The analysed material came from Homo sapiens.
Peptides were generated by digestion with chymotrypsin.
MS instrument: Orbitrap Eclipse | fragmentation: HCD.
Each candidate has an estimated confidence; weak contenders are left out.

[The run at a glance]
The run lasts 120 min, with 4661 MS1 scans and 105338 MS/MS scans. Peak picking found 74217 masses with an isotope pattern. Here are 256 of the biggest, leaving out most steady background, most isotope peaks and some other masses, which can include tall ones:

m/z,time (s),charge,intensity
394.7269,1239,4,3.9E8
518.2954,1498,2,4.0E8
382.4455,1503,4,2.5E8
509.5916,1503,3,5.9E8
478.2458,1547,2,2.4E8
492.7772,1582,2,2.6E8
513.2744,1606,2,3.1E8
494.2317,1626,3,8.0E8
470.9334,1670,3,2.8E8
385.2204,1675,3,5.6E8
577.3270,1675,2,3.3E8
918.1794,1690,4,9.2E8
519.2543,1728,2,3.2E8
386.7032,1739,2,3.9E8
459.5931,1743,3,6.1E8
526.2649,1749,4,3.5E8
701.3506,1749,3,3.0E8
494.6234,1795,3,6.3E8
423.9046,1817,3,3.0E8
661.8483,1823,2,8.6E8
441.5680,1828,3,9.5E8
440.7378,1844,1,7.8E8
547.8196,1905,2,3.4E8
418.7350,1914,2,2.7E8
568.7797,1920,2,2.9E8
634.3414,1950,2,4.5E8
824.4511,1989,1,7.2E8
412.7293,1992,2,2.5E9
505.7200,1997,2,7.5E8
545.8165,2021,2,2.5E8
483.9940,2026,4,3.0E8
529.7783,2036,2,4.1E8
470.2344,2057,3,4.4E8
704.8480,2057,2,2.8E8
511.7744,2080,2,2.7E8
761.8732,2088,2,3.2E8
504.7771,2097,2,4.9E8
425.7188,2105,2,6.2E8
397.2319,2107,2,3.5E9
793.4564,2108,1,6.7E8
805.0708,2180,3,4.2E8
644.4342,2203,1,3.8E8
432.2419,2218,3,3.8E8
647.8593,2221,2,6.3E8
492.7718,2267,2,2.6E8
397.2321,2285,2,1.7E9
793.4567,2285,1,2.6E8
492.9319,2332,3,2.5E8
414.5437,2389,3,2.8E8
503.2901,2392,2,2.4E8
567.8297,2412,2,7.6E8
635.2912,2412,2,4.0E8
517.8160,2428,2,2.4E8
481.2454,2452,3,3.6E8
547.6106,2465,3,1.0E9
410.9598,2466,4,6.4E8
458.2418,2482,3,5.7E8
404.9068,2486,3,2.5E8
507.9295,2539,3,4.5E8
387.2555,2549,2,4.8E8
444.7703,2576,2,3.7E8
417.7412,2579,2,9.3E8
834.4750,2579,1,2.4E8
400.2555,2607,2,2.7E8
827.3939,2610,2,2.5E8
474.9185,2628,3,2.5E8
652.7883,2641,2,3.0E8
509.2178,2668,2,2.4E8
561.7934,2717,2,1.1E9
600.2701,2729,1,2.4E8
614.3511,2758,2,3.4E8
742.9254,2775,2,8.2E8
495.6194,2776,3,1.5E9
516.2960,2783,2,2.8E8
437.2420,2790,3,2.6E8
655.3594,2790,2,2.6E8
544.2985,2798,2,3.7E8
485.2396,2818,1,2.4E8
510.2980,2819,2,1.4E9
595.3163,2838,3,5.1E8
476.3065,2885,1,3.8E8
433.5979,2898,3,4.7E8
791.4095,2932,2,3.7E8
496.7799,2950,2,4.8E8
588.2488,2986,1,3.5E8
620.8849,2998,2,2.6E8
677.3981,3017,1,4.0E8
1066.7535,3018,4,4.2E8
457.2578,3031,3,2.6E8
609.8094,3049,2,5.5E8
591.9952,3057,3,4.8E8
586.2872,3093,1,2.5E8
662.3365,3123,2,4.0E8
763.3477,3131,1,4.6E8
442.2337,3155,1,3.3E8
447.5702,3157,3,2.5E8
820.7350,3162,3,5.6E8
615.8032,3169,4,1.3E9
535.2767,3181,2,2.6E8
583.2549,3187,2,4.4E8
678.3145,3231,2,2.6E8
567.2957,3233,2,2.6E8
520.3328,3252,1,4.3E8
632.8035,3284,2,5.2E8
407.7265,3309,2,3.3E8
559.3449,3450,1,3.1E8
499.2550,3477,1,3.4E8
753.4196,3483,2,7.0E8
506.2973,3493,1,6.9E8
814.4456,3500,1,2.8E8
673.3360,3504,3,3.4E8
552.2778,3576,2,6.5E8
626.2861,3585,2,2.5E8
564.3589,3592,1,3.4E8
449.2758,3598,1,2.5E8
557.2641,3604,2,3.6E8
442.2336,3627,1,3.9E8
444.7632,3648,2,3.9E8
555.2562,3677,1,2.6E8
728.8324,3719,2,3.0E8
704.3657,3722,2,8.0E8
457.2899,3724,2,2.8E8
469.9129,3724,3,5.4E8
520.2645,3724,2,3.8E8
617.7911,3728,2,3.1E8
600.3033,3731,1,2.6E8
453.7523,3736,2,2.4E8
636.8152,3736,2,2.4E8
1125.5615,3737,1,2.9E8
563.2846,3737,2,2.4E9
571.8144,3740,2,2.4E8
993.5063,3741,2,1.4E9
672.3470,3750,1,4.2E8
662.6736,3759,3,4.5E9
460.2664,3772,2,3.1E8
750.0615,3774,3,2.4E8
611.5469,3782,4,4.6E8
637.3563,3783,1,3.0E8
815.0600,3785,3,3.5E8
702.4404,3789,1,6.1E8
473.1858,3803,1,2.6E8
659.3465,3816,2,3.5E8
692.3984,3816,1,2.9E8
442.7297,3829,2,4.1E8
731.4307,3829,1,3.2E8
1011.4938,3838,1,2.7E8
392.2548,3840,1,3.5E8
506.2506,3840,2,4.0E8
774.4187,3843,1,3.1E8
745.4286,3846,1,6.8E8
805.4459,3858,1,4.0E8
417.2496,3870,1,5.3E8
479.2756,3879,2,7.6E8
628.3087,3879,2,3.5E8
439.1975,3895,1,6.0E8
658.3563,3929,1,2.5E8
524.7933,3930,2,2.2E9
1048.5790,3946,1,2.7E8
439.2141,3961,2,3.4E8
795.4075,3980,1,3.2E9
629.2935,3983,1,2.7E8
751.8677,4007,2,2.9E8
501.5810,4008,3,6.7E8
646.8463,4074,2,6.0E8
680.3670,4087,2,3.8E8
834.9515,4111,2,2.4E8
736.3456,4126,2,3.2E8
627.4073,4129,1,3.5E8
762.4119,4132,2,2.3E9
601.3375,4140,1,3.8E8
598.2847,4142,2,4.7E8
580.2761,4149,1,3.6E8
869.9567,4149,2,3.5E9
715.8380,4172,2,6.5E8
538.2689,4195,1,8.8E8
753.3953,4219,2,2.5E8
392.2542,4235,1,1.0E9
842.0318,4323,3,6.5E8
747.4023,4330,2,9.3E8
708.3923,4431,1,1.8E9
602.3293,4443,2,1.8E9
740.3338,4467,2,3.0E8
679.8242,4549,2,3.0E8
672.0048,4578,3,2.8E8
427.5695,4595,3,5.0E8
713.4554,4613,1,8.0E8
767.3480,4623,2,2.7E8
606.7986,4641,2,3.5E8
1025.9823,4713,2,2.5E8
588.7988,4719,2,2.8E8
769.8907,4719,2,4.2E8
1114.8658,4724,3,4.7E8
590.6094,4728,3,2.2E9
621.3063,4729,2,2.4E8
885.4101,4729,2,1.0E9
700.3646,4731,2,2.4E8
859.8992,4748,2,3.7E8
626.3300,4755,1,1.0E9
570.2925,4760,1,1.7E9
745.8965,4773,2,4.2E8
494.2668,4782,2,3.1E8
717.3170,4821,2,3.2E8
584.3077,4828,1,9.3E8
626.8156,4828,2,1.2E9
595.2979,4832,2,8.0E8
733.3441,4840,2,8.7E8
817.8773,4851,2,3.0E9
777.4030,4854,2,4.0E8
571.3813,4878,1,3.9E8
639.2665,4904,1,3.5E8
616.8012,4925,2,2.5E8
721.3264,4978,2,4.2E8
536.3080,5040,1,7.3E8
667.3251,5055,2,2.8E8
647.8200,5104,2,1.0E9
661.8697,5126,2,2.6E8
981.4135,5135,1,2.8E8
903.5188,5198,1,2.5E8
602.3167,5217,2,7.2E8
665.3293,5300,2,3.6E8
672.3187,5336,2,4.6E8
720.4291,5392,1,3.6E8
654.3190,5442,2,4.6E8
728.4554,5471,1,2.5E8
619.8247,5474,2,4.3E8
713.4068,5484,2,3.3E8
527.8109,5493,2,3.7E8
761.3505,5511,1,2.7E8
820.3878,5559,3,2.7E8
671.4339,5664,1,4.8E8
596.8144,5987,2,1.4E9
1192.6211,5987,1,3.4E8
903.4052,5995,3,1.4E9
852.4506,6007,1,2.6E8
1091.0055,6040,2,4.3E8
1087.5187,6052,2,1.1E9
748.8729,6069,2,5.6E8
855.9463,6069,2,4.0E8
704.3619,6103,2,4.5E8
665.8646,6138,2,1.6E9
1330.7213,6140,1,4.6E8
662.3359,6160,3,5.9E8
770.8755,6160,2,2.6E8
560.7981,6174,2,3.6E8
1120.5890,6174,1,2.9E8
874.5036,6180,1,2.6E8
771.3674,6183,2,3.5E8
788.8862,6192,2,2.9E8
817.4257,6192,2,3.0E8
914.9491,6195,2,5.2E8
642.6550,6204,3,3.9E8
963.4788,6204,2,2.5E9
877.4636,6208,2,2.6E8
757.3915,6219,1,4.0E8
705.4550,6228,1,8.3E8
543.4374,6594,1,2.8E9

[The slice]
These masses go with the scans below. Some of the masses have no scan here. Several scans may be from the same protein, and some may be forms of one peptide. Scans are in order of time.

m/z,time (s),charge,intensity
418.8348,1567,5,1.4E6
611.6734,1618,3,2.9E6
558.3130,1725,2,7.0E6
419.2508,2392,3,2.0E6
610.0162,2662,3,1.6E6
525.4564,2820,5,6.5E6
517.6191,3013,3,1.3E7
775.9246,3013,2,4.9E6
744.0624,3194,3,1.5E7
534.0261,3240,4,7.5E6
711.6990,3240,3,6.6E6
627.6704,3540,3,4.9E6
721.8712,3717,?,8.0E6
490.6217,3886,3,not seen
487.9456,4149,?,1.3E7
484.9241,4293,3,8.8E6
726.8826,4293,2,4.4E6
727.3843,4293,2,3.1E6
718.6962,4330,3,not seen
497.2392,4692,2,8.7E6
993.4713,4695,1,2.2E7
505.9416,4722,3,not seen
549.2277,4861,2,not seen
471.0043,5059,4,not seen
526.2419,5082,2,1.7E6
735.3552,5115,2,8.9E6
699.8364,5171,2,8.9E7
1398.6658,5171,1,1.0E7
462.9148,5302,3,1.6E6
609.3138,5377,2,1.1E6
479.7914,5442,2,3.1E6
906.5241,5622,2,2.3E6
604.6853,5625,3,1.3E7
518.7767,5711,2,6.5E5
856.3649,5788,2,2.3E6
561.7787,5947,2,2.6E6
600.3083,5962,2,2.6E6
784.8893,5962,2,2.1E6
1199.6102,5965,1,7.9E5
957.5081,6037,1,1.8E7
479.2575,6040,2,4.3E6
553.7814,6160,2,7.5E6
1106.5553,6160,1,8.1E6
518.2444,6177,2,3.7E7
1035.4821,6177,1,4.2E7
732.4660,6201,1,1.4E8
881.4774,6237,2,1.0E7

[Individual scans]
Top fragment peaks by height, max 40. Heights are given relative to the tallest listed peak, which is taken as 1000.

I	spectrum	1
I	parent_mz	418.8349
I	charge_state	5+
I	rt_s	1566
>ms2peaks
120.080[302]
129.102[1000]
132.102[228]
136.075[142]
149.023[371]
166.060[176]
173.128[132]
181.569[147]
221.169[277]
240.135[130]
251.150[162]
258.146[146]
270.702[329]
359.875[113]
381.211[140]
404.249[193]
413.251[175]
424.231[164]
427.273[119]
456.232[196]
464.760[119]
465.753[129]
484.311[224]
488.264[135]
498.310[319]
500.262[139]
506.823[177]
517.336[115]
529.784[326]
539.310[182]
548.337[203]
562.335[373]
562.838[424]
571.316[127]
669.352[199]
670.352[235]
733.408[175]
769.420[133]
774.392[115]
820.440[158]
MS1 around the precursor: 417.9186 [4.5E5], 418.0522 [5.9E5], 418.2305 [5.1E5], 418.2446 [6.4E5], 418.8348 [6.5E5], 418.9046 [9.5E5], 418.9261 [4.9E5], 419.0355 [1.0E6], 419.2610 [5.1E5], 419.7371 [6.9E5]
Call: ISRSKDKLDQVSSEIKEK
Certainty: weak
Source protein: Very-long-chain 3-oxoacyl-CoA reductase (HSD17B12, Q53GQ0), if the peptide is right
Assigned peaks: 129.102 y1-H2O, 670.352 b6-NH3, 404.249 y3, 733.408 y6, 820.440 y7, 258.146 y2-H2O, 173.128 a2, 517.336 y4

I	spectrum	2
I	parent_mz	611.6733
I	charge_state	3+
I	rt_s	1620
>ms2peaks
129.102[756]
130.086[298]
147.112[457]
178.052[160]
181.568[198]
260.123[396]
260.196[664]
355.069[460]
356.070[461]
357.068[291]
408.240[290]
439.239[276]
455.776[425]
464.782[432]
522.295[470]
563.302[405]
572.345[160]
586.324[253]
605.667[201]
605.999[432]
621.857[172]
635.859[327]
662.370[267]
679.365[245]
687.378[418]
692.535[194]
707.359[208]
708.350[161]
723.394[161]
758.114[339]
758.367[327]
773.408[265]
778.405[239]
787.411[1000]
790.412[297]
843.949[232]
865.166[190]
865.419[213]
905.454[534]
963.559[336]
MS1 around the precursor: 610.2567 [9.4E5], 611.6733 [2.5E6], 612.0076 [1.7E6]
Call: ISRSKDKLDQVSSEIK
Certainty: very strong
Source protein: Very-long-chain 3-oxoacyl-CoA reductase (HSD17B12, Q53GQ0)
Assigned peaks: 787.411 b14 2+, 129.102 y1-H2O, 260.196 y2, 905.454 y8, 522.295 b9 2+, 147.112 y1, 605.999 prec-NH3 3+, 464.782 b8 2+, 455.776 b8-H2O 2+, 687.378 b6, 563.302 y5, 635.859 b11 2+, 130.086 y1-NH3, 408.240 b7 2+, 662.370 y6, 773.408 y7-NH3, 586.324 b10 2+, 778.405 b14-H2O 2+, 843.949 b15 2+, 605.667 prec-H2O 3+, 572.345 b5

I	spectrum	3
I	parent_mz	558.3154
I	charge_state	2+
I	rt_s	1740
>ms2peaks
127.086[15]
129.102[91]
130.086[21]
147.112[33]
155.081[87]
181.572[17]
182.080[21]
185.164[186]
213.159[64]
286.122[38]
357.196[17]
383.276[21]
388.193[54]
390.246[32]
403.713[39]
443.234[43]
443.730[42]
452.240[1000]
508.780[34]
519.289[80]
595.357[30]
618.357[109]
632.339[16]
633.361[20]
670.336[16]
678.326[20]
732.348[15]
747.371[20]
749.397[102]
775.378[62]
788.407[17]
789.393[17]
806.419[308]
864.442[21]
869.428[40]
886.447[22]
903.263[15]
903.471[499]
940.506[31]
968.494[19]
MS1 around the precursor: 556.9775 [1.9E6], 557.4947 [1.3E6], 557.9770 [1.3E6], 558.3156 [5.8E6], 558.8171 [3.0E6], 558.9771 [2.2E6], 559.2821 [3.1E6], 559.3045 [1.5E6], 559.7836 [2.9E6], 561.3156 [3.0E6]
Call: VLPGMVERSK
Certainty: very strong
Source protein: Very-long-chain 3-oxoacyl-CoA reductase (HSD17B12, Q53GQ0)
Assigned peaks: 452.240 y8 2+, 903.471 y8, 806.419 y7, 185.164 a2, 618.357 y5, 749.397 y6, 129.102 y1-H2O, 155.081 int. PG, 519.289 y4, 213.159 b2, 443.234 y8-H2O 2+, 443.730 y8-NH3 2+, 403.713 y7 2+, 286.122 int. PGM, 508.780 y9 2+, 147.112 y1, 390.246 y3, 886.447 y8-NH3, 130.086 y1-NH3, 788.407 y7-H2O, 789.393 y7-NH3, 670.336 int. PGMVER, 127.086 int. PG-CO

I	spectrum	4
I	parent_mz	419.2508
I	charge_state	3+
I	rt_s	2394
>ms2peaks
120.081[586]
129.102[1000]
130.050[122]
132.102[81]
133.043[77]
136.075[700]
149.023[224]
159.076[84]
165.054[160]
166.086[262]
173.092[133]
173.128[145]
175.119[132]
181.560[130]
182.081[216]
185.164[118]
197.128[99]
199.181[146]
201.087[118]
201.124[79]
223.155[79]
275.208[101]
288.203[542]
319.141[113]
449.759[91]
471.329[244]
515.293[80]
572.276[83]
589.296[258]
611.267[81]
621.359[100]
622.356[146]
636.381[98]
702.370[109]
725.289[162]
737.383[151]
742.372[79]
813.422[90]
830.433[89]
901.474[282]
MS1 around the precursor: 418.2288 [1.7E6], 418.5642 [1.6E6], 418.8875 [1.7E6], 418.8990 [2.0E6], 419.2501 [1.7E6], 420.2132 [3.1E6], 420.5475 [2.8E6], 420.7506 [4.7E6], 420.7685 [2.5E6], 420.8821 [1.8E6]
Call: IIKAQLGEDIR
Certainty: very strong
Source protein: Protein TFG (TFG, Q92734)
Assigned peaks: 288.203 y2, 901.474 y8, 589.296 y5, 199.181 a2, 175.119 y1, 702.370 y6, 813.422 y7-NH3, 830.433 y7, 572.276 y5-NH3, 515.293 y9 2+

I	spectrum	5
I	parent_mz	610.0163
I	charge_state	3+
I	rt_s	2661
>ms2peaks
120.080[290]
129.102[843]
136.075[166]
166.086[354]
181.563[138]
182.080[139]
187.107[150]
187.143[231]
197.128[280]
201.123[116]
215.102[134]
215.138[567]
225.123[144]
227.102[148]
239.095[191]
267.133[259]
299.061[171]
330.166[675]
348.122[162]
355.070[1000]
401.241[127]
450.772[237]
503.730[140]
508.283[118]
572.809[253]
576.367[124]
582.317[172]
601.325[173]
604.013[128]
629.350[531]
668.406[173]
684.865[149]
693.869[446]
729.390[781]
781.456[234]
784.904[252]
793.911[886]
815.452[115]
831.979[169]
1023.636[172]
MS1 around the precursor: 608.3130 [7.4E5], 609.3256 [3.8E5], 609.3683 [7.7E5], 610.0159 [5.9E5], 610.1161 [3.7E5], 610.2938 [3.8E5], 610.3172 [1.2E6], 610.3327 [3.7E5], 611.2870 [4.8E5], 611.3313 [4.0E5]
Call: AKIRKPTLDKPSPETF
Certainty: strong
Source protein: Very-long-chain 3-oxoacyl-CoA reductase (HSD17B12, Q53GQ0)
Assigned peaks: 166.086 y1, 120.080 imm F, 267.133 y2, 781.456 b14 2+, 668.406 b12 2+, 1023.636 b9, 831.979 b15 2+, 604.013 prec-H2O 3+, 576.367 b10 2+

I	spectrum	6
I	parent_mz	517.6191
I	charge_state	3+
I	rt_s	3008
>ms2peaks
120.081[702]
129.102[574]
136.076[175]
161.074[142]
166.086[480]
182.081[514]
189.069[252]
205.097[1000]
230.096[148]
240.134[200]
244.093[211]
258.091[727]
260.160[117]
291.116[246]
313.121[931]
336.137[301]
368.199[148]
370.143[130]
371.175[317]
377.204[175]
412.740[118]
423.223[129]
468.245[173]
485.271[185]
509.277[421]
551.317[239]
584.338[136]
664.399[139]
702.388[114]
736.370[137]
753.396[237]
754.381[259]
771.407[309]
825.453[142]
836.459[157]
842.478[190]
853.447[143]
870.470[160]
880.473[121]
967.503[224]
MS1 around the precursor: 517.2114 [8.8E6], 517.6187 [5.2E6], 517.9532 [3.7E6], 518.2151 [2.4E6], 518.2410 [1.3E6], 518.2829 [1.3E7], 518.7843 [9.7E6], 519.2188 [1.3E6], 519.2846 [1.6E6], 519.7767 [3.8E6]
Call: KLDQVSSEIKEKF
Certainty: very strong
Source protein: Very-long-chain 3-oxoacyl-CoA reductase (HSD17B12, Q53GQ0)
Assigned peaks: 120.081 imm F, 166.086 y1, 551.317 y4, 967.503 y8, 485.271 b4, 468.245 b4-NH3, 664.399 y5, 584.338 b5, 423.223 y3, 880.473 y7

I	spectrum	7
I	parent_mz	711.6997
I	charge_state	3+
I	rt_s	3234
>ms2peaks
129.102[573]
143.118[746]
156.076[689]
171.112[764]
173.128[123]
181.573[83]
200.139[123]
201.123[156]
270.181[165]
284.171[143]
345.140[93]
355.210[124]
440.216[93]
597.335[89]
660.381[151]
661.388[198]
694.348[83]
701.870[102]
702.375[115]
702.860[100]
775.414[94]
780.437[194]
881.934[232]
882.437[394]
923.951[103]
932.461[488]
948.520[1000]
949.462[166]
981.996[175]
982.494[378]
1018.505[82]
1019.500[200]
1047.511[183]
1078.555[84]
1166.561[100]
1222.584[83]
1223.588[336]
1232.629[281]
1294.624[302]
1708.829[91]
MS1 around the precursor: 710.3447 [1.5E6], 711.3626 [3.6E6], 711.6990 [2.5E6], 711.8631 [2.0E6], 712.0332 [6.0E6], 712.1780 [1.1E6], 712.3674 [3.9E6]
Call: AVVTGSTDGIGKSYAEELAKH
Certainty: very strong
Source protein: Very-long-chain 3-oxoacyl-CoA reductase (HSD17B12, Q53GQ0)
Assigned peaks: 171.112 b2, 143.118 a2, 156.076 y1, 932.461 y18 2+, 882.437 y17 2+ iso1, 982.494 y19 2+ iso1, 1232.629 y11, 881.934 y17 2+, 1047.511 y9, 981.996 y19 2+, 270.181 b3, 201.123 int. VT, 284.171 y2, 355.210 y3, 173.128 int. VT-CO, 200.139 int. AK, 702.375 y13 2+ iso1, 923.951 y18-NH3 2+, 701.870 y13 2+, 597.335 y5

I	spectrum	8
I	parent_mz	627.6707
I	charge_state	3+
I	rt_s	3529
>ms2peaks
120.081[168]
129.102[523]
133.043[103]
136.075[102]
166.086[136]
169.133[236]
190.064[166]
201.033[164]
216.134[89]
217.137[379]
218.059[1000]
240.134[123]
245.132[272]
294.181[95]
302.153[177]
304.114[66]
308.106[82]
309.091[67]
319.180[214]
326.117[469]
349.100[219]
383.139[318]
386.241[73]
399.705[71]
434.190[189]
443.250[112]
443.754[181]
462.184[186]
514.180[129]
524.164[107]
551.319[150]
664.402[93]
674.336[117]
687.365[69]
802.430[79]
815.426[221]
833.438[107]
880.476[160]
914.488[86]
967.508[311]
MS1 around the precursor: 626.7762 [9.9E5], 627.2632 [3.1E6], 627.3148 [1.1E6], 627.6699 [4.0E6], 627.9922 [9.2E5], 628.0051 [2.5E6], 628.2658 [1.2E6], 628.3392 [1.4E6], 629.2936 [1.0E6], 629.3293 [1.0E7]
Relative to scan 6, this peptide measures about 330.15 Da heavier. Recurring here: that scan's y1, y4, y5, y7 and y8. Shifted by that mass: that scan's b4 to 815.426 (b7 here), b5 to 914.488 (b8 here).
Call: SKDKLDQVSSEIKEKF
Certainty: very strong
Source protein: Very-long-chain 3-oxoacyl-CoA reductase (HSD17B12, Q53GQ0)
Assigned peaks: 967.508 y8, 815.426 b7, 120.081 imm F, 880.476 y7, 551.319 y4, 166.086 y1, 833.438 y14 2+, 294.181 y2, 664.402 y5, 216.134 b2, 914.488 b8, 386.241 int. KEK, 399.705 b7-NH3 2+, 687.365 b6, 304.114 int. SSE

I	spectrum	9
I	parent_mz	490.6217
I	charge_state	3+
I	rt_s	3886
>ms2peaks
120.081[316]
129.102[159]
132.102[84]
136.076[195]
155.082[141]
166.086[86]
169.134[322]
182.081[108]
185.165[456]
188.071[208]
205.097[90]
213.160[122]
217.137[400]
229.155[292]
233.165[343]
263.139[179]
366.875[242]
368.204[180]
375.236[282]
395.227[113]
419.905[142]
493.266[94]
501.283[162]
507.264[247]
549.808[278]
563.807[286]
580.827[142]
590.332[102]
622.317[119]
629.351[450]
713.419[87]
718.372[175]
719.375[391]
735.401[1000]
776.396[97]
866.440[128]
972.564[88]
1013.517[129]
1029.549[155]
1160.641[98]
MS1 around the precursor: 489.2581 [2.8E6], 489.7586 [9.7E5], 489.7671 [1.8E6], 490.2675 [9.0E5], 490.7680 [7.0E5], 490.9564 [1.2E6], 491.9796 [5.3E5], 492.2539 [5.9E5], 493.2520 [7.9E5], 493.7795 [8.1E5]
Relative to scan 3, this peptide measures about 354.23 Da heavier. Recurring here: that scan's b2. Shifted by that mass, divided by the ion's charge: scan 3's y7 to 1160.641 (y11 here), y7 2+ to 580.827 (y11 2+ here), y8 2+ to 629.351 (y12 2+ here).
Call: VLPGMVERSKGAIL
Certainty: strong
Source protein: Very-long-chain 3-oxoacyl-CoA reductase (HSD17B12, Q53GQ0)
Assigned peaks: 185.165 a2, 629.351 y12 2+, 580.827 y11 2+, 419.905 y12 3+, 213.160 b2, 1160.641 y11, 132.102 y1

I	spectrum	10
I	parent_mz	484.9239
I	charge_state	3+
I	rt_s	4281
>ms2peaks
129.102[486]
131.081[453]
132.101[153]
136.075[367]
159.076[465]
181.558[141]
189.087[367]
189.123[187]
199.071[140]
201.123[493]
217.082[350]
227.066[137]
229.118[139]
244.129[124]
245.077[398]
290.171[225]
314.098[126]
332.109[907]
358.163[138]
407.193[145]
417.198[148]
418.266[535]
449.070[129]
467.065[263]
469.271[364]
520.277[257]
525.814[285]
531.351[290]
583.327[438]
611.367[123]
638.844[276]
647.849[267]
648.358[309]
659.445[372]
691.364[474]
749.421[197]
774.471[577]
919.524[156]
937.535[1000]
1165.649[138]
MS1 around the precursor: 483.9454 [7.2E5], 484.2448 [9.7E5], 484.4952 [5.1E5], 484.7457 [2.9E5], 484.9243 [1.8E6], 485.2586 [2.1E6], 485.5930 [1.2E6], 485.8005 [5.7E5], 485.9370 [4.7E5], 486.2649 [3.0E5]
Call: ASEDIYDKIKTGL
Certainty: very strong
Source protein: Very-long-chain 3-oxoacyl-CoA reductase (HSD17B12, Q53GQ0)
Assigned peaks: 937.535 y8, 332.109 int. SED, 774.471 y7, 418.266 y4, 201.123 y4-NH3 2+, 691.364 y12 2+, 159.076 b2, 131.081 a2, 583.327 y10 2+, 245.077 int. ED, 659.445 y6, 136.075 imm Y, 189.087 int. SE-CO, 469.271 y8 2+, 217.082 int. SE, 531.351 y5, 525.814 y9 2+, 638.844 y11-H2O 2+, 647.849 y11 2+, 520.277 int. IYDK, 290.171 y3, 189.123 y2, 919.524 y8-H2O, 132.101 y1, 407.193 int. YDK, 199.071 int. SE-H2O, 229.118 int. DI, 1165.649 y10, 358.163 int. EDI, 227.066 int. ED-H2O, 314.098 int. SED-H2O, 244.129 int. DK

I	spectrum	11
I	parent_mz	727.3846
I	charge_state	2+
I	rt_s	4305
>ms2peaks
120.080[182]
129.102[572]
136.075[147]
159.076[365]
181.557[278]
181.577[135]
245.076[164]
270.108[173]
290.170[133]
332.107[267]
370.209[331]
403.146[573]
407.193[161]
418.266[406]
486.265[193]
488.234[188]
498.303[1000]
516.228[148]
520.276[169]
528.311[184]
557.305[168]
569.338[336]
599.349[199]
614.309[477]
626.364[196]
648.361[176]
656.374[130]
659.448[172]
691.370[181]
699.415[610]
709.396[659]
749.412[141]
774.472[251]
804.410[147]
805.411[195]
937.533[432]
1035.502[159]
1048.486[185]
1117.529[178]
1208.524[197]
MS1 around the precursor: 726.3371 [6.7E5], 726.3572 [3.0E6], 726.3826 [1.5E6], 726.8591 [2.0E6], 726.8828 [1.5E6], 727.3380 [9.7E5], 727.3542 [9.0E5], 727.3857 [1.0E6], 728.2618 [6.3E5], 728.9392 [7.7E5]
Call: ASEDIYDKIKTGL picked at isotope +1
Certainty: very strong
Source protein: Very-long-chain 3-oxoacyl-CoA reductase (HSD17B12, Q53GQ0)
Assigned peaks: 403.146 b4, 937.533 y8, 418.266 y4, 159.076 b2, 332.107 int. SED, 774.472 y7, 488.234 a5, 691.370 y12 2+, 270.108 b3-H2O, 659.448 y6, 520.276 int. IYDK, 407.193 int. YDK, 1035.502 b9, 516.228 b5, 136.075 imm Y, 290.170 y3

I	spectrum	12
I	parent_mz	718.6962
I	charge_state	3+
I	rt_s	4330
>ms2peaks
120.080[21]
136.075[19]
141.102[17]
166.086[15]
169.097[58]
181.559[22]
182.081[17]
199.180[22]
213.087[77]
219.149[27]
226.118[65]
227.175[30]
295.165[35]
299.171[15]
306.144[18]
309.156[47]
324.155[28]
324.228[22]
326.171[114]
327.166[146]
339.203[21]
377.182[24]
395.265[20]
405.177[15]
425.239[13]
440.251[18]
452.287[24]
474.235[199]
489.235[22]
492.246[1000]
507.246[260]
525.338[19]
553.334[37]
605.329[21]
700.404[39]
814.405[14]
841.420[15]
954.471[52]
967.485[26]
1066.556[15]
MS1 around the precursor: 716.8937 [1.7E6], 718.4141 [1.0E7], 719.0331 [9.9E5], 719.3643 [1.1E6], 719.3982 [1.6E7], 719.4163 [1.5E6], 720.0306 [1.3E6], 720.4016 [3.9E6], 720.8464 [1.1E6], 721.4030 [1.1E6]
Call: FVPEGSDLDKVAAERATSVY
Certainty: strong
Source protein: DIS3-like exonuclease 2 (DIS3L2, Q8IYB7)
Assigned peaks: 954.471 y18 2+, 219.149 a2, 967.485 y9, 120.080 imm F, 136.075 imm Y, 182.081 y1, 1066.556 y10, 841.420 y16 2+

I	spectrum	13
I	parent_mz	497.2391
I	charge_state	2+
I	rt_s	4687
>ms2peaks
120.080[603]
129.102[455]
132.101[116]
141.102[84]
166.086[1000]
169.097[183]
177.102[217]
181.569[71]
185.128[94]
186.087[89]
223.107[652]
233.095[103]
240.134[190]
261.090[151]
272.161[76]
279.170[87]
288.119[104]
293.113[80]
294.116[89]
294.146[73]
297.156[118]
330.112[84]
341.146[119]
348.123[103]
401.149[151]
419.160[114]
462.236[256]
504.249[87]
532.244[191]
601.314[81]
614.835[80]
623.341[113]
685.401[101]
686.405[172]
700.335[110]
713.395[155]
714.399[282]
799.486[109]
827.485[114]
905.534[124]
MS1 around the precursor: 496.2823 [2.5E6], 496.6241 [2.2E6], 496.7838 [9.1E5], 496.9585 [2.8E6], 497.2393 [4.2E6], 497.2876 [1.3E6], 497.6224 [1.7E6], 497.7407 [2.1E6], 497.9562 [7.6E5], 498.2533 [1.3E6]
Call: MESALPAAGF
Certainty: very strong
Source protein: Very-long-chain 3-oxoacyl-CoA reductase (HSD17B12, Q53GQ0)
Assigned peaks: 166.086 y1, 223.107 y2, 120.080 imm F, 462.236 y5, 532.244 b5, 240.134 int. PAA, 169.097 int. PA, 401.149 b4-H2O, 261.090 b2, 297.156 int. PAAG, 419.160 b4, 700.335 b7, 288.119 int. ESA, 233.095 a2, 348.123 b3, 185.128 int. AL, 504.249 a5, 330.112 b3-H2O, 141.102 int. PA-CO, 272.161 int. SAL, 294.146 y3

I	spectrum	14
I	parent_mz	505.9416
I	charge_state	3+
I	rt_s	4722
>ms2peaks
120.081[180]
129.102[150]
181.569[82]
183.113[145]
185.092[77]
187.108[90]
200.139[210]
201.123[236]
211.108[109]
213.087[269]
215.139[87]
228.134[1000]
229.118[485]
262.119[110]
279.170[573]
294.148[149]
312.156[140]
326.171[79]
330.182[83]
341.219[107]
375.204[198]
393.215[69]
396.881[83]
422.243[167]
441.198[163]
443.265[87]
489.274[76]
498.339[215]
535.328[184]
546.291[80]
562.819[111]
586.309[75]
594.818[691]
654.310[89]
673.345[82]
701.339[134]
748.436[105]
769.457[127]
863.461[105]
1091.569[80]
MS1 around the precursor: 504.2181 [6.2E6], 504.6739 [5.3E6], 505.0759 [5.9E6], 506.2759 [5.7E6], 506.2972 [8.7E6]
Call: LDVPDLDNVIKKM(+15.99)
Certainty: very strong
Source protein: Very-long-chain 3-oxoacyl-CoA reductase (HSD17B12, Q53GQ0)
Assigned peaks: 594.818 y10 2+, 229.118 b2, 201.123 a2, 535.328 y4, 422.243 y3, 441.198 int. PDLD, 294.148 y2, 312.156 int. DVP, 562.819 y10-CH4SO 2+, 211.108 b2-H2O, 863.461 y7, 748.436 y6, 654.310 int. PDLDNV, 396.881 y10 3+, 1091.569 y9, 546.291 y9 2+, 326.171 int. PDL, 586.309 y10-NH3 2+

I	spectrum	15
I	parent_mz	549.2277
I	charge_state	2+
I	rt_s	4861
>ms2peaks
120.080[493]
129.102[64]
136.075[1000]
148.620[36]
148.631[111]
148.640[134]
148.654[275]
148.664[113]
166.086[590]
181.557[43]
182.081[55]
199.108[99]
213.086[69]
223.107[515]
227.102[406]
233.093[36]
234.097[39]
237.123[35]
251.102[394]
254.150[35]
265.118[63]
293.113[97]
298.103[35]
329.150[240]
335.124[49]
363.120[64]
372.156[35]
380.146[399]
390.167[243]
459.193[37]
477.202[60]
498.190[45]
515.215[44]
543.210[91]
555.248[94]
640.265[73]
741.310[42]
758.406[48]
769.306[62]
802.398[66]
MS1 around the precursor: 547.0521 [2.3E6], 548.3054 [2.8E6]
Call: SYEYPEYF
Certainty: very strong
Source protein: Very-long-chain 3-oxoacyl-CoA reductase (HSD17B12, Q53GQ0)
Assigned peaks: 136.075 imm Y, 166.086 y1, 223.107 a2, 120.080 imm F, 227.102 int. PE, 380.146 b3, 251.102 b2, 390.167 int. EYP, 329.150 y2, 199.108 int. PE-CO, 293.113 int. YE, 555.248 y4, 543.210 b4, 640.265 b5, 265.118 int. YE-CO, 769.306 b6, 515.215 a4, 741.310 a6, 233.093 b2-H2O, 372.156 int. EYP-H2O

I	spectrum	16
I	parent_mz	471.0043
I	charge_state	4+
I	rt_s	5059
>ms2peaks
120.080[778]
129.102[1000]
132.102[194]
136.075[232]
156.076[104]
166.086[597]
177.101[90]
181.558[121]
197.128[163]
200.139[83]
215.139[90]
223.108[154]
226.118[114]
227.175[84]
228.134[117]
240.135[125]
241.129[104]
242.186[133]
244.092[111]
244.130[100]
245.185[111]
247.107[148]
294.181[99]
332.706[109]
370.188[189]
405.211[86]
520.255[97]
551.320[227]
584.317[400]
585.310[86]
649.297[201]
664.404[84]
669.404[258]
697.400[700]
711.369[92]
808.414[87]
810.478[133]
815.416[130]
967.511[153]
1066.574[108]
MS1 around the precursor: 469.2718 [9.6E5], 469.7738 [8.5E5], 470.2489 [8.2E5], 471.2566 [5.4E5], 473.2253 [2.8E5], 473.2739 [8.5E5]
The same neutral mass as scan 8, in a different charge state, but 26 min later. Shared peaks include that scan's y1, y2, y4, y5 and y8.
Call: SKDKLDQVSSEIKEKF
Certainty: strong
Source protein: Very-long-chain 3-oxoacyl-CoA reductase (HSD17B12, Q53GQ0)
Assigned peaks: 120.080 imm F, 166.086 y1, 551.320 y4, 967.511 y8, 332.706 y5 2+, 1066.574 y9, 294.181 y2, 405.211 y3-H2O, 664.404 y5

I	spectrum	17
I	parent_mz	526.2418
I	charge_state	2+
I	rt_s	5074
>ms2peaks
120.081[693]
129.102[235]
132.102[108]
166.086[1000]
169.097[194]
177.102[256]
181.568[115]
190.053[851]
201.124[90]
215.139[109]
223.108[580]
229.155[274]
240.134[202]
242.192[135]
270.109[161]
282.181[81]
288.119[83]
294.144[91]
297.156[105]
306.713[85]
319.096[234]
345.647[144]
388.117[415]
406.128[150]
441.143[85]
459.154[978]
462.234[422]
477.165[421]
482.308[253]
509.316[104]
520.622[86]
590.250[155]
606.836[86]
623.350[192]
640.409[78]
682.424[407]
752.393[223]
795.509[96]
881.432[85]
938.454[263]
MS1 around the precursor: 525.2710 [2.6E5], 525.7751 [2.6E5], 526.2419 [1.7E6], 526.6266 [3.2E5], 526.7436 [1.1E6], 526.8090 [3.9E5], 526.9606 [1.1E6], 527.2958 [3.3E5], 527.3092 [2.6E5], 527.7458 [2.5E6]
Against scan 13, this peptide measures about 58.01 Da heavier. The peaks in common include that scan's y1, y2, y3 and y5. Moved by the same mass: that scan's b2 to 319.096, b3 to 406.128, b4 to 477.165, b5 to 590.250.
Call: (+42.01)-M(+15.99)ESALPAAGF
Certainty: very strong
Source protein: Very-long-chain 3-oxoacyl-CoA reductase (HSD17B12, Q53GQ0)
Assigned peaks: 166.086 y1, 459.154 b4-H2O, 190.053 b1, 120.081 imm F, 223.108 y2, 462.234 y5, 477.165 b4, 388.117 b3-H2O, 319.096 b2, 240.134 int. PAA, 169.097 int. PA, 270.109 int. ESA-H2O, 590.250 b5, 406.128 b3, 297.156 int. PAAG, 294.144 y3, 288.119 int. ESA, 282.181 int. ALP
Probable second peptide in the scan: RKLLEGEETRLSF (3+), giving 623.350 y5, 640.409 b5, 752.393 y6, 881.432 y7, 938.454 y8

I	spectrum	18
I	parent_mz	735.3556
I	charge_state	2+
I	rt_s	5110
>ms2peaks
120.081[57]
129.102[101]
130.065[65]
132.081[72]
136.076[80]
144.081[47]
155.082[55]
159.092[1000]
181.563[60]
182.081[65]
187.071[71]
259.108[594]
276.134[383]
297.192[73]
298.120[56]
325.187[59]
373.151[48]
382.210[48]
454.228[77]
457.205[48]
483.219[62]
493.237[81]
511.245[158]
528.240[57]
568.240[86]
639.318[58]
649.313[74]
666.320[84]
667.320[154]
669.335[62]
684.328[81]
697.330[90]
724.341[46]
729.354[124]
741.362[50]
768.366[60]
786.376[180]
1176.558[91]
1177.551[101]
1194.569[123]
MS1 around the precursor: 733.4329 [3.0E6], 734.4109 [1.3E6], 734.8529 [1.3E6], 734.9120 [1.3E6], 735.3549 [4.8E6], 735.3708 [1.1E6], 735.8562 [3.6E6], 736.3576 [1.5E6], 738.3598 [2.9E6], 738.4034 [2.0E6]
Call: GVGNEAGVGPGLGEWA
Certainty: strong
Source protein: Very-long-chain 3-oxoacyl-CoA reductase (HSD17B12, Q53GQ0)
Assigned peaks: 159.092 imm W, 276.134 y2, 786.376 y8, 729.354 y7, 1194.569 b14, 129.102 a2, 1177.551 b14-NH3, 1176.558 b14-H2O, 568.240 b7-NH3, 666.320 b8-H2O, 684.328 b8, 454.228 int. PGLGE, 187.071 int. GE, 768.366 y8-H2O, 325.187 int. GPGL, 528.240 b6, 155.082 int. GP, 741.362 b9, 373.151 int. GEW, 457.205 b5

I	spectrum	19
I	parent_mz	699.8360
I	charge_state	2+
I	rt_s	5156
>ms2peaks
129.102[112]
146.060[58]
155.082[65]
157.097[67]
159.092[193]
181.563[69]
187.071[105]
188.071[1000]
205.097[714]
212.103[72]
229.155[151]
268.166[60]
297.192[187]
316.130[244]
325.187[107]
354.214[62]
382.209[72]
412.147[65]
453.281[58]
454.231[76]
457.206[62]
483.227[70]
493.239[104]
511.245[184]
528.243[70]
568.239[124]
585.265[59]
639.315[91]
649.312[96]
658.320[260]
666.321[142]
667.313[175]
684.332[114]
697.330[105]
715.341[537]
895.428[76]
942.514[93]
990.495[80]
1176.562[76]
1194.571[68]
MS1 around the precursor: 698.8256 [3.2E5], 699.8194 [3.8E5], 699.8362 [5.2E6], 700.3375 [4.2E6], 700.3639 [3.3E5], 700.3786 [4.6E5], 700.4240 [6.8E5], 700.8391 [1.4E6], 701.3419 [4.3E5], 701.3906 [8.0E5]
Against scan 18, the neutral mass is about 71.04 Da lighter. Recurring here: that scan's b5, b6, b8 and b14. Shifted by that mass: scan 18's y2 to 205.097 (y1 here), y7 to 658.320 (y6 here), y8 to 715.341 (y7 here).
Call: GVGNEAGVGPGLGEW
Certainty: very strong
Source protein: Very-long-chain 3-oxoacyl-CoA reductase (HSD17B12, Q53GQ0)
Assigned peaks: 205.097 y1, 715.341 y7, 658.320 y6, 316.130 y2-H2O, 159.092 imm W, 666.321 b8-H2O, 568.239 b7-NH3, 684.332 b8, 129.102 a2, 325.187 int. GPGL, 187.071 int. GE, 697.330 y7-H2O, 990.495 b12-H2O, 895.428 b11, 454.231 int. PGLGE, 1176.562 b14-H2O, 212.103 int. GPG, 528.243 b6, 1194.571 b14, 157.097 b2, 155.082 int. GP, 457.206 b5, 268.166 int. PGL, 585.265 b7

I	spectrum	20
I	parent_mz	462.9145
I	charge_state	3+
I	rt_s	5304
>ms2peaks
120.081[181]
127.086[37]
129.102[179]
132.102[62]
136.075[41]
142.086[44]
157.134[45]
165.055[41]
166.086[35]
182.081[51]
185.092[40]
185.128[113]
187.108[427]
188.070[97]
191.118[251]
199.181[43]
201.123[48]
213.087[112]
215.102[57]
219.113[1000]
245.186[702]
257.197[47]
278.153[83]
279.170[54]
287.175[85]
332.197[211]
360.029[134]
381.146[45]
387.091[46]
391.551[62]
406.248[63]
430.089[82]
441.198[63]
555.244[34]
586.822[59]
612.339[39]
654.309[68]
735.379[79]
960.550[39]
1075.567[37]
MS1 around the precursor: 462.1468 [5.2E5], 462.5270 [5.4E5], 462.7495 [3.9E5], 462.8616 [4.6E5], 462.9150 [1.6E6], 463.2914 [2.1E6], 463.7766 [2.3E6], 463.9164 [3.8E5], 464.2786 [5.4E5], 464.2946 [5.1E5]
Call: DVPDLDNVIKKM
Certainty: strong
Source protein: Very-long-chain 3-oxoacyl-CoA reductase (HSD17B12, Q53GQ0)
Assigned peaks: 187.108 a2, 278.153 y2, 406.248 y3, 391.551 y10 3+, 586.822 y10 2+, 215.102 b2, 960.550 y8

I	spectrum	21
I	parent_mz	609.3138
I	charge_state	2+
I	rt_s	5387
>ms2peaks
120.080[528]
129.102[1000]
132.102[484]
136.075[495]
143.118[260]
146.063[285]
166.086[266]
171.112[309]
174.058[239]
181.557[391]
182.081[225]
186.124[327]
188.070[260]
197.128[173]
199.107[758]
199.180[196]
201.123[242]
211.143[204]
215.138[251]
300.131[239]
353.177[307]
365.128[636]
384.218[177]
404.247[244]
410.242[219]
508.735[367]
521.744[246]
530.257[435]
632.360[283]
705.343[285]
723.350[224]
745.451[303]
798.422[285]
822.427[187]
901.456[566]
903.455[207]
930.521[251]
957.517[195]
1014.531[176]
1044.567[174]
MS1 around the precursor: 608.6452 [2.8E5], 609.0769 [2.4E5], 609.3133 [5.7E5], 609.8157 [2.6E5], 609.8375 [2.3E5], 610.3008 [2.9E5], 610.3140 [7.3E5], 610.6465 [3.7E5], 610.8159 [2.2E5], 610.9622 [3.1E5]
Call: (+42.01)-MNGQLDLSGKL
Certainty: very strong
Source protein: Protein TFG (TFG, Q92734)
Assigned peaks: 132.102 y1, 146.063 a1, 632.360 y6, 930.521 y9, 404.247 y4, 174.058 b1, 1044.567 y10

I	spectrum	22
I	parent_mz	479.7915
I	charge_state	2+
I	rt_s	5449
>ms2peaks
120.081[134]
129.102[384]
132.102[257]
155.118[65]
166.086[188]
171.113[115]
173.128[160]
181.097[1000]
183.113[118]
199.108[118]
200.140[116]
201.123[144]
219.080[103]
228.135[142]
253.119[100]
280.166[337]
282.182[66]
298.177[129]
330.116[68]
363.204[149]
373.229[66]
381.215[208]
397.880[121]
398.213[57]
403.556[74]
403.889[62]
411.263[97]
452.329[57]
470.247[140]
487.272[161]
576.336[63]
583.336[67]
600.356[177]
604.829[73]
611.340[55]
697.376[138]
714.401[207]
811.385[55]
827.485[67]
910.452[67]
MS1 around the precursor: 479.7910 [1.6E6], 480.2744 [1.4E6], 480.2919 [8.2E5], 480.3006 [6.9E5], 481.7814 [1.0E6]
Call: KMININIL
Certainty: very strong
Source protein: Very-long-chain 3-oxoacyl-CoA reductase (HSD17B12, Q53GQ0)
Assigned peaks: 132.102 y1, 714.401 b6, 600.356 b5, 487.272 b4, 470.247 b4-NH3, 697.376 b6-NH3, 827.485 b7, 583.336 b5-NH3, 373.229 b3

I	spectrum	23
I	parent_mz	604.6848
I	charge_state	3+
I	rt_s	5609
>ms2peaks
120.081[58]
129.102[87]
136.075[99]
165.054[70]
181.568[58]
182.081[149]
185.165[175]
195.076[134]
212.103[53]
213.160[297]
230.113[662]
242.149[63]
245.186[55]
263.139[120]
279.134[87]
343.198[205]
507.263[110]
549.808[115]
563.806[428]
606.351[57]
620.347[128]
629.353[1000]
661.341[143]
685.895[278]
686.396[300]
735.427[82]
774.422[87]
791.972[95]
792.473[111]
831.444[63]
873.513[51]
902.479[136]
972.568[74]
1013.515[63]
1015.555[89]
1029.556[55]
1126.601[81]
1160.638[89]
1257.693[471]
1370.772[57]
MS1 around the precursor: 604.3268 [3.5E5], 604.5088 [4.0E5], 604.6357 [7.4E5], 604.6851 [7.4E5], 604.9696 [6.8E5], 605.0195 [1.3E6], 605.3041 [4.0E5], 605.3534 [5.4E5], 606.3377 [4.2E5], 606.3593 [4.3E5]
Call: TQLVLPGMVERSKGAIL
Certainty: very strong
Source protein: Very-long-chain 3-oxoacyl-CoA reductase (HSD17B12, Q53GQ0)
Assigned peaks: 629.353 y12 2+, 230.113 b2, 1257.693 y12, 686.396 y13 2+ iso1, 213.160 int. LV, 685.895 y13 2+, 343.198 b3, 185.165 int. LV-CO, 620.347 y12-H2O 2+, 792.473 y15 2+ iso1, 791.972 y15 2+, 1160.638 y11, 735.427 y14 2+, 972.568 y9, 242.149 int. QL, 1370.772 y13, 245.186 y2, 212.103 b2-H2O, 873.513 y8

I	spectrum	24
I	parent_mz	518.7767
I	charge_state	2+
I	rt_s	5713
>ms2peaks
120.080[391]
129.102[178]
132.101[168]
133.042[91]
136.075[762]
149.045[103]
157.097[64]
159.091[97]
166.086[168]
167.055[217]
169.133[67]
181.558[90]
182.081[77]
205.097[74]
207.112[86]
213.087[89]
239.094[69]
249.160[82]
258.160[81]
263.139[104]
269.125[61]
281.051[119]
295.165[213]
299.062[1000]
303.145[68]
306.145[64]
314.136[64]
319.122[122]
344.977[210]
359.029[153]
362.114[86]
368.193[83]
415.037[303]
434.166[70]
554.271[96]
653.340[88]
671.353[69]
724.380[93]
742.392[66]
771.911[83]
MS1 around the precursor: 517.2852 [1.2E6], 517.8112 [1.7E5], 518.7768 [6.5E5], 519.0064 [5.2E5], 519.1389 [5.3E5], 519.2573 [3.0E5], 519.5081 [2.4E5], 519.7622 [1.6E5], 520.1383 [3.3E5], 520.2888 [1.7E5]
Call: WVGAGTVAYL
Certainty: strong
Source protein: Very-long-chain 3-oxoacyl-CoA reductase (HSD17B12, Q53GQ0)
Assigned peaks: 136.075 imm Y, 295.165 y2, 132.101 y1, 159.091 imm W, 554.271 b6-H2O, 724.380 b8-H2O, 653.340 b7-H2O, 258.160 a2, 671.353 b7, 742.392 b8

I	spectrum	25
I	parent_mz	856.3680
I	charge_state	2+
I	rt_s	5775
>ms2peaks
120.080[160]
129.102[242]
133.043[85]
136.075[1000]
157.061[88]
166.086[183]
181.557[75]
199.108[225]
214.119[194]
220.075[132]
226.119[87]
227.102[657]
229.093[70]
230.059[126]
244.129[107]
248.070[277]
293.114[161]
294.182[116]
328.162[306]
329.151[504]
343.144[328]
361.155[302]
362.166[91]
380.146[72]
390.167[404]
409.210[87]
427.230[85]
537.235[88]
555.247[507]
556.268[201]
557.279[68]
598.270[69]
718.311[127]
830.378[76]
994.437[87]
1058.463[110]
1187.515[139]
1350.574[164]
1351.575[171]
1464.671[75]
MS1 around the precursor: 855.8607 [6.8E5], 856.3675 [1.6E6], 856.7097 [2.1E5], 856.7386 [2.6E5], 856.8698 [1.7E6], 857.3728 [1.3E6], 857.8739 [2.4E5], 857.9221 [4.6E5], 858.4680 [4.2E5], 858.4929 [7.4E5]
Compared with scan 15, the neutral mass is about 614.28 Da heavier. Recurring here: scan 15's y1, y2 and y4. Moved by the same mass: that scan's b3 to 994.437 (b9 here).
Call: VNNVGMSYEYPEYF
Certainty: very strong
Source protein: Very-long-chain 3-oxoacyl-CoA reductase (HSD17B12, Q53GQ0)
Assigned peaks: 136.075 imm Y, 227.102 int. PE, 555.247 y4, 329.151 y2, 390.167 int. EYP, 328.162 b3, 199.108 int. PE-CO, 214.119 b2, 166.086 y1, 293.114 int. YE, 120.080 imm F, 718.311 y5, 537.235 y4-H2O, 994.437 b9, 427.230 b4, 380.146 int. SYE, 229.093 int. NN, 598.270 b6-NH3
Probable second peptide in the scan: C(+57.02)SLYENDC(+57.02)IFDKF (2+), giving 248.070 b2, 294.182 y2, 361.155 b3, 409.210 y3, 1058.463 y8, 1350.574 y10

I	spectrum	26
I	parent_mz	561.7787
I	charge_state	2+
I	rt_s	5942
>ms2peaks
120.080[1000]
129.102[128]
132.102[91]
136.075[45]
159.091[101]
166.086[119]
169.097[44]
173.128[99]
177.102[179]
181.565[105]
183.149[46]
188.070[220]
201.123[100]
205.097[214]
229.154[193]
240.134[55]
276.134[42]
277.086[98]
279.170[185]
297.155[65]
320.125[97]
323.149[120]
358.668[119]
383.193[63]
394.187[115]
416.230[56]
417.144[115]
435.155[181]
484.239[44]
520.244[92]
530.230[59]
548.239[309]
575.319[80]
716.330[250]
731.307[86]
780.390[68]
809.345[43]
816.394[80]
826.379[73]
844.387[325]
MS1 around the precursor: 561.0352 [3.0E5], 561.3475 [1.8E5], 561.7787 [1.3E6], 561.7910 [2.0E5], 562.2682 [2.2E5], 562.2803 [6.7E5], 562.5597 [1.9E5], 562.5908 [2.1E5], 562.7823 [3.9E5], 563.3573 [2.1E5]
Call: M(+15.99)ESALPAAGFL
Certainty: very strong
Source protein: Very-long-chain 3-oxoacyl-CoA reductase (HSD17B12, Q53GQ0)
Assigned peaks: 120.080 imm F, 844.387 b9, 548.239 b5, 716.330 b7, 205.097 int. GF, 279.170 y2, 435.155 b4, 177.102 int. GF-CO, 417.144 b4-H2O, 277.086 b2, 520.244 a5, 132.102 y1, 816.394 a9, 575.319 y6, 826.379 b9-H2O, 780.390 b9-CH4SO, 297.155 int. PAAG, 530.230 b5-H2O, 240.134 int. PAA, 484.239 b5-CH4SO, 169.097 int. PA, 276.134 int. AGF

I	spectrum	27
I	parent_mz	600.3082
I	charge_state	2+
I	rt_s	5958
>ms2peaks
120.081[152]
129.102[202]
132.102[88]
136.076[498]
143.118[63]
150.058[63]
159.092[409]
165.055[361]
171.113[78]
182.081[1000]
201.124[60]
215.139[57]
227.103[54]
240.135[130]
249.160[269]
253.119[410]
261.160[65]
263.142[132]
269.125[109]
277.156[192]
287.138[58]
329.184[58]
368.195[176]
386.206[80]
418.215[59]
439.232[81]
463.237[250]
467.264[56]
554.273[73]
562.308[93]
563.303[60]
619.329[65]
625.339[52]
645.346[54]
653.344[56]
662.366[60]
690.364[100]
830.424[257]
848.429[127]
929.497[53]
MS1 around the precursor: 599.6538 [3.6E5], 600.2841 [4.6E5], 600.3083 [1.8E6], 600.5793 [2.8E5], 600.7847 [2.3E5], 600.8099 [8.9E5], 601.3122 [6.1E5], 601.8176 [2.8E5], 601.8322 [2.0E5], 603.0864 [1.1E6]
Call: LYWVGAGTVAY
Certainty: very strong
Source protein: Very-long-chain 3-oxoacyl-CoA reductase (HSD17B12, Q53GQ0)
Assigned peaks: 182.081 y1, 136.076 imm Y, 253.119 y2, 159.092 imm W, 249.160 a2, 830.424 b8-H2O, 463.237 b3, 277.156 b2, 848.429 b8, 690.364 b6, 562.308 b4, 171.113 int. VA, 619.329 b5, 143.118 int. VA-CO, 662.366 a6, 201.124 int. TV, 287.138 int. GAGT, 329.184 int. AGTV, 929.497 b9-H2O

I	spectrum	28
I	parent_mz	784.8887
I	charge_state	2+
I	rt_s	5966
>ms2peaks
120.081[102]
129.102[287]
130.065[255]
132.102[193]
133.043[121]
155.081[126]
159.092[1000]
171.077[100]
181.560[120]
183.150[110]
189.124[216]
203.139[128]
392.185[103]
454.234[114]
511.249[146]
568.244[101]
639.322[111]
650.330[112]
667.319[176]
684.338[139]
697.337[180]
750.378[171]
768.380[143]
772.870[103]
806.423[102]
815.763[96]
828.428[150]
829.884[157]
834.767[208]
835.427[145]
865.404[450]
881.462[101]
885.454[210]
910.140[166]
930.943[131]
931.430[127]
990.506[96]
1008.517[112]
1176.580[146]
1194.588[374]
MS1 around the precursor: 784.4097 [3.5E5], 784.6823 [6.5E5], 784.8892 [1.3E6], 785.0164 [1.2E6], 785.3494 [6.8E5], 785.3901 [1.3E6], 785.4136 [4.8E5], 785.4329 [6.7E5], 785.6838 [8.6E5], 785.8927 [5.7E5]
Against scan 18, this peptide measures about 99.07 Da heavier. Recurring here: that scan's b8 and b14. Moved by the same mass: scan 18's y7 to 828.428 (y8 here), y8 to 885.454 (y9 here).
Call: GVGNEAGVGPGLGEWAV
Certainty: strong
Source protein: Very-long-chain 3-oxoacyl-CoA reductase (HSD17B12, Q53GQ0)
Assigned peaks: 159.092 imm W, 1194.588 b14, 129.102 a2, 189.124 y2, 885.454 y9, 667.319 b8-NH3, 828.428 y8, 1176.580 b14-H2O, 684.338 b8, 454.234 int. PGLGE, 1008.517 b12, 568.244 b7-NH3, 990.506 b12-H2O

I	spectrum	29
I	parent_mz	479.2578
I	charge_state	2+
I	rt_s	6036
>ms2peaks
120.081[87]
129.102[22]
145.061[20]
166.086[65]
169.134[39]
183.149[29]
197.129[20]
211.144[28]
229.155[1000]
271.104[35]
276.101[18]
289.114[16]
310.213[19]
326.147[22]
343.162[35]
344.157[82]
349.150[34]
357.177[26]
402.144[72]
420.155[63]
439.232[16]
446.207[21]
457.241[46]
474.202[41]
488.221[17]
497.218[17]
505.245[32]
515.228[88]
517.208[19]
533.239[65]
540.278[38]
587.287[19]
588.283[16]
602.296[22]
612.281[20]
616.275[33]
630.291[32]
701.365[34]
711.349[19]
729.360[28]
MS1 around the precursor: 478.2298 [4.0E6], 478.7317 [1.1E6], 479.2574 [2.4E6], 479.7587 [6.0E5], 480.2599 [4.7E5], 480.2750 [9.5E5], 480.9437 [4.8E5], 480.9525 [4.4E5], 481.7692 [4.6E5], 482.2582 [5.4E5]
Call: SGSGMLPVPL
Certainty: very strong
Source protein: Very-long-chain 3-oxoacyl-CoA reductase (HSD17B12, Q53GQ0)
Assigned peaks: 229.155 y2, 515.228 b6-H2O, 402.144 b5-H2O, 533.239 b6, 420.155 b5, 169.134 int. PV-CO, 271.104 b4-H2O, 701.365 a8, 505.245 a6, 630.291 b7, 211.144 y2-H2O, 729.360 b8, 602.296 a7, 612.281 b7-H2O, 197.129 int. PV, 145.061 b2, 310.213 y3-H2O, 711.349 b8-H2O, 276.101 int. SGM, 289.114 b4

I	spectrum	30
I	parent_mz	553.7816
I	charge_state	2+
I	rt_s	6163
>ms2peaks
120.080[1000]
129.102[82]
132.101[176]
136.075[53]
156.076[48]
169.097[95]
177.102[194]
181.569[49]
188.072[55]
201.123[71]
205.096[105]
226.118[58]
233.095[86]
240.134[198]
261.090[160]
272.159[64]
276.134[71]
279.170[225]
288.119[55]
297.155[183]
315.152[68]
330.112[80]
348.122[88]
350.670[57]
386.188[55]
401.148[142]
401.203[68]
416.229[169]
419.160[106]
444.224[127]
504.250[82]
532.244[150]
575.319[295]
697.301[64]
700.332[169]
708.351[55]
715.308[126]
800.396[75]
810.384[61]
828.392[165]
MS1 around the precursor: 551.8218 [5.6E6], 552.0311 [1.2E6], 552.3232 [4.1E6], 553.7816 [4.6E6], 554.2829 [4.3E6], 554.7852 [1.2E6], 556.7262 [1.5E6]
Relative to scan 26, this peptide measures about 15.99 Da lighter. Recurring here: scan 26's y1, y2 and y6. Shifted by that mass: scan 26's b2 to 261.090, b4 to 419.160, b5 to 532.244, b7 to 700.332, b9 to 828.392.
Call: MESALPAAGFL
Certainty: very strong
Source protein: Very-long-chain 3-oxoacyl-CoA reductase (HSD17B12, Q53GQ0)
Assigned peaks: 120.080 imm F, 575.319 y6, 279.170 y2, 240.134 int. PAA, 177.102 int. GF-CO, 297.155 int. PAAG, 132.101 y1, 700.332 b7, 828.392 b9, 261.090 b2, 532.244 b5, 401.148 b4-H2O, 444.224 int. PAAGF, 419.160 b4, 205.096 int. GF, 169.097 int. PA, 348.122 b3, 233.095 a2, 504.250 a5, 330.112 b3-H2O, 800.396 a9, 276.134 int. AGF, 401.203 int. ESAL, 272.159 int. SAL, 810.384 b9-H2O, 288.119 int. ESA

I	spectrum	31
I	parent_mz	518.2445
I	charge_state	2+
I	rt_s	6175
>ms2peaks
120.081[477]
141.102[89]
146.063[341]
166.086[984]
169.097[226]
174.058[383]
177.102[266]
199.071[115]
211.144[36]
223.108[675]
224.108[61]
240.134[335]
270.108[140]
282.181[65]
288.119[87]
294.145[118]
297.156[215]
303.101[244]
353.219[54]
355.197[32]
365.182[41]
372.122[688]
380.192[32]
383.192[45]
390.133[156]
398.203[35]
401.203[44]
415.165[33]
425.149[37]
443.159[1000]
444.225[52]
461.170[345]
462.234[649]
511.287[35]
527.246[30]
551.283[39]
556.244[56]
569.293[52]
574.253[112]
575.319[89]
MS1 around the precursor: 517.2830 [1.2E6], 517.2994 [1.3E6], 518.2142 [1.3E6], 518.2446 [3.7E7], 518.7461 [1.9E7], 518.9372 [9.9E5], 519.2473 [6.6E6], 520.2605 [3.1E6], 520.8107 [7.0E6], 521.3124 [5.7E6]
Compared with scan 17, the neutral mass is about 15.99 Da lighter. The peaks in common include that scan's y1, y2, y3 and y5. Shifted by that mass: that scan's b1 to 174.058, b2 to 303.101, b3 to 390.133, b4 to 461.170, b5 to 574.253.
Call: (+42.01)-MESALPAAGF
Certainty: very strong
Source protein: Very-long-chain 3-oxoacyl-CoA reductase (HSD17B12, Q53GQ0)
Assigned peaks: 443.159 b4-H2O, 166.086 y1, 372.122 b3-H2O, 223.108 y2, 462.234 y5, 120.081 imm F, 174.058 b1, 461.170 b4, 146.063 a1, 240.134 int. PAA, 303.101 b2, 169.097 int. PA, 297.156 int. PAAG, 390.133 b3, 270.108 int. ESA-H2O, 294.145 y3, 574.253 b5, 575.319 y6, 141.102 int. PA-CO, 288.119 int. ESA, 282.181 int. ALP, 556.244 b5-H2O, 353.219 int. ALPA, 401.203 int. ESAL, 365.182 y4, 211.144 int. LP

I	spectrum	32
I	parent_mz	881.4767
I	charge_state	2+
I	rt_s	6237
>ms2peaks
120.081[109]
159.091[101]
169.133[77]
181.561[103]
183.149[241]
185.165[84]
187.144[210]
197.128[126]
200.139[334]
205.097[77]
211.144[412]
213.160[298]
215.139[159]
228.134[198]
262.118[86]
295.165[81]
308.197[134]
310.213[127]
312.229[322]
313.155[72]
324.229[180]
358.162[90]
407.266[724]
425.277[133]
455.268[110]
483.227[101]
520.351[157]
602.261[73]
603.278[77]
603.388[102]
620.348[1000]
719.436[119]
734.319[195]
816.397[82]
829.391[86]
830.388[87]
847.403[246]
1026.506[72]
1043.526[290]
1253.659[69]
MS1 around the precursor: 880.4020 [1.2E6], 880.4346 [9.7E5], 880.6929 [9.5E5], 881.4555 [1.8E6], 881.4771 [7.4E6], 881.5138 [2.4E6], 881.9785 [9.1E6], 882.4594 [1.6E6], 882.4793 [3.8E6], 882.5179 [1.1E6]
Call: NISSGSGMLPVPLLTIY
Certainty: strong
Source protein: Very-long-chain 3-oxoacyl-CoA reductase (HSD17B12, Q53GQ0)
Assigned peaks: 407.266 int. LPVP, 200.139 a2, 1043.526 b11, 847.403 b9, 228.134 b2, 734.319 b8, 324.229 int. PLL, 520.351 int. PVPLL, 425.277 int. PLLT, 310.213 int. LPV, 719.436 y6, 830.388 b9-H2O iso1, 829.391 b9-H2O, 295.165 y2, 603.278 b7, 1026.506 b11-NH3, 1253.659 b13

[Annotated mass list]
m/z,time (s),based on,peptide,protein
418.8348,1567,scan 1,ISRSKDKLDQVSSEIKEK (uncertain),"HSD17B12, if the peptide is right"
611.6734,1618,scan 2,ISRSKDKLDQVSSEIK,HSD17B12
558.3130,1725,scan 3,VLPGMVERSK,HSD17B12
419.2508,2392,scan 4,IIKAQLGEDIR,TFG
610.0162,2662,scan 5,AKIRKPTLDKPSPETF,HSD17B12
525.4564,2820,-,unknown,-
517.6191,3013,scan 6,KLDQVSSEIKEKF,HSD17B12
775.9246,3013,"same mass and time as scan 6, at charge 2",KLDQVSSEIKEKF,HSD17B12
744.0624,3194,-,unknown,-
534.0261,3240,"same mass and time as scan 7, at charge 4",AVVTGSTDGIGKSYAEELAKH,HSD17B12
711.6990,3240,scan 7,AVVTGSTDGIGKSYAEELAKH,HSD17B12
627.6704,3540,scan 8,SKDKLDQVSSEIKEKF,HSD17B12
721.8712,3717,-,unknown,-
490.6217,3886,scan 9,VLPGMVERSKGAIL,HSD17B12
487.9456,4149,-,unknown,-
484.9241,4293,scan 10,ASEDIYDKIKTGL,HSD17B12
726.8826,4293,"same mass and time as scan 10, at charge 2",ASEDIYDKIKTGL,HSD17B12
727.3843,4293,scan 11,ASEDIYDKIKTGL picked at isotope +1,HSD17B12
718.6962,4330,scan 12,FVPEGSDLDKVAAERATSVY,DIS3L2
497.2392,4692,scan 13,MESALPAAGF,HSD17B12
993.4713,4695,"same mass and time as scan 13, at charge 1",MESALPAAGF,HSD17B12
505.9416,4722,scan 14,LDVPDLDNVIKKM(+15.99),HSD17B12
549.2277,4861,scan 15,SYEYPEYF,HSD17B12
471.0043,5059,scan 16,SKDKLDQVSSEIKEKF,HSD17B12
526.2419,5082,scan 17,(+42.01)-M(+15.99)ESALPAAGF,HSD17B12
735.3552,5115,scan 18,GVGNEAGVGPGLGEWA,HSD17B12
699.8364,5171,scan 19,GVGNEAGVGPGLGEW,HSD17B12
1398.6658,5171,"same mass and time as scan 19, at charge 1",GVGNEAGVGPGLGEW,HSD17B12
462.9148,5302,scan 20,DVPDLDNVIKKM,HSD17B12
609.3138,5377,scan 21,(+42.01)-MNGQLDLSGKL,TFG
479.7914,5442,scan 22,KMININIL,HSD17B12
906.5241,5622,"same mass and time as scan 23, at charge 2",TQLVLPGMVERSKGAIL,HSD17B12
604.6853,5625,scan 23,TQLVLPGMVERSKGAIL,HSD17B12
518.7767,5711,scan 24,WVGAGTVAYL,HSD17B12
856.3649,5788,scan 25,VNNVGMSYEYPEYF,HSD17B12
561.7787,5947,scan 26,M(+15.99)ESALPAAGFL,HSD17B12
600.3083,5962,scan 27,LYWVGAGTVAY,HSD17B12
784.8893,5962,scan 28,GVGNEAGVGPGLGEWAV,HSD17B12
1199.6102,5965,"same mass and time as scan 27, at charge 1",LYWVGAGTVAY,HSD17B12
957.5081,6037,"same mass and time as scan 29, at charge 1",SGSGMLPVPL,HSD17B12
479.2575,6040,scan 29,SGSGMLPVPL,HSD17B12
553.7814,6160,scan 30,MESALPAAGFL,HSD17B12
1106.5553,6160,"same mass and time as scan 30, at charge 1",MESALPAAGFL,HSD17B12
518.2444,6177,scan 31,(+42.01)-MESALPAAGF,HSD17B12
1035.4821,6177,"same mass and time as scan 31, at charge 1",(+42.01)-MESALPAAGF,HSD17B12
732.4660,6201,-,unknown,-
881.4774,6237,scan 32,NISSGSGMLPVPLLTIY,HSD17B12

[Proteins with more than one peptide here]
- Scans 2, 3, 5, 6, 7, 8, 9, 10, 11, 13, 14, 15, 16, 17, 18, 19, 20, 22, 23, 24, 25, 26, 27, 28, 29, 30, 31 and 32: 23 peptides of Very-long-chain 3-oxoacyl-CoA reductase (HSD17B12, Q53GQ0). These scans cover residues 1-22, 38-73, 80-98, 110-122, 131-163, 169-202 and 240-255 of its 312 residues. Scan 1 may belong here too.
- Scans 4 and 21: 2 peptides of Protein TFG (TFG, Q92734). These scans cover residues 1-22 of its 400 residues.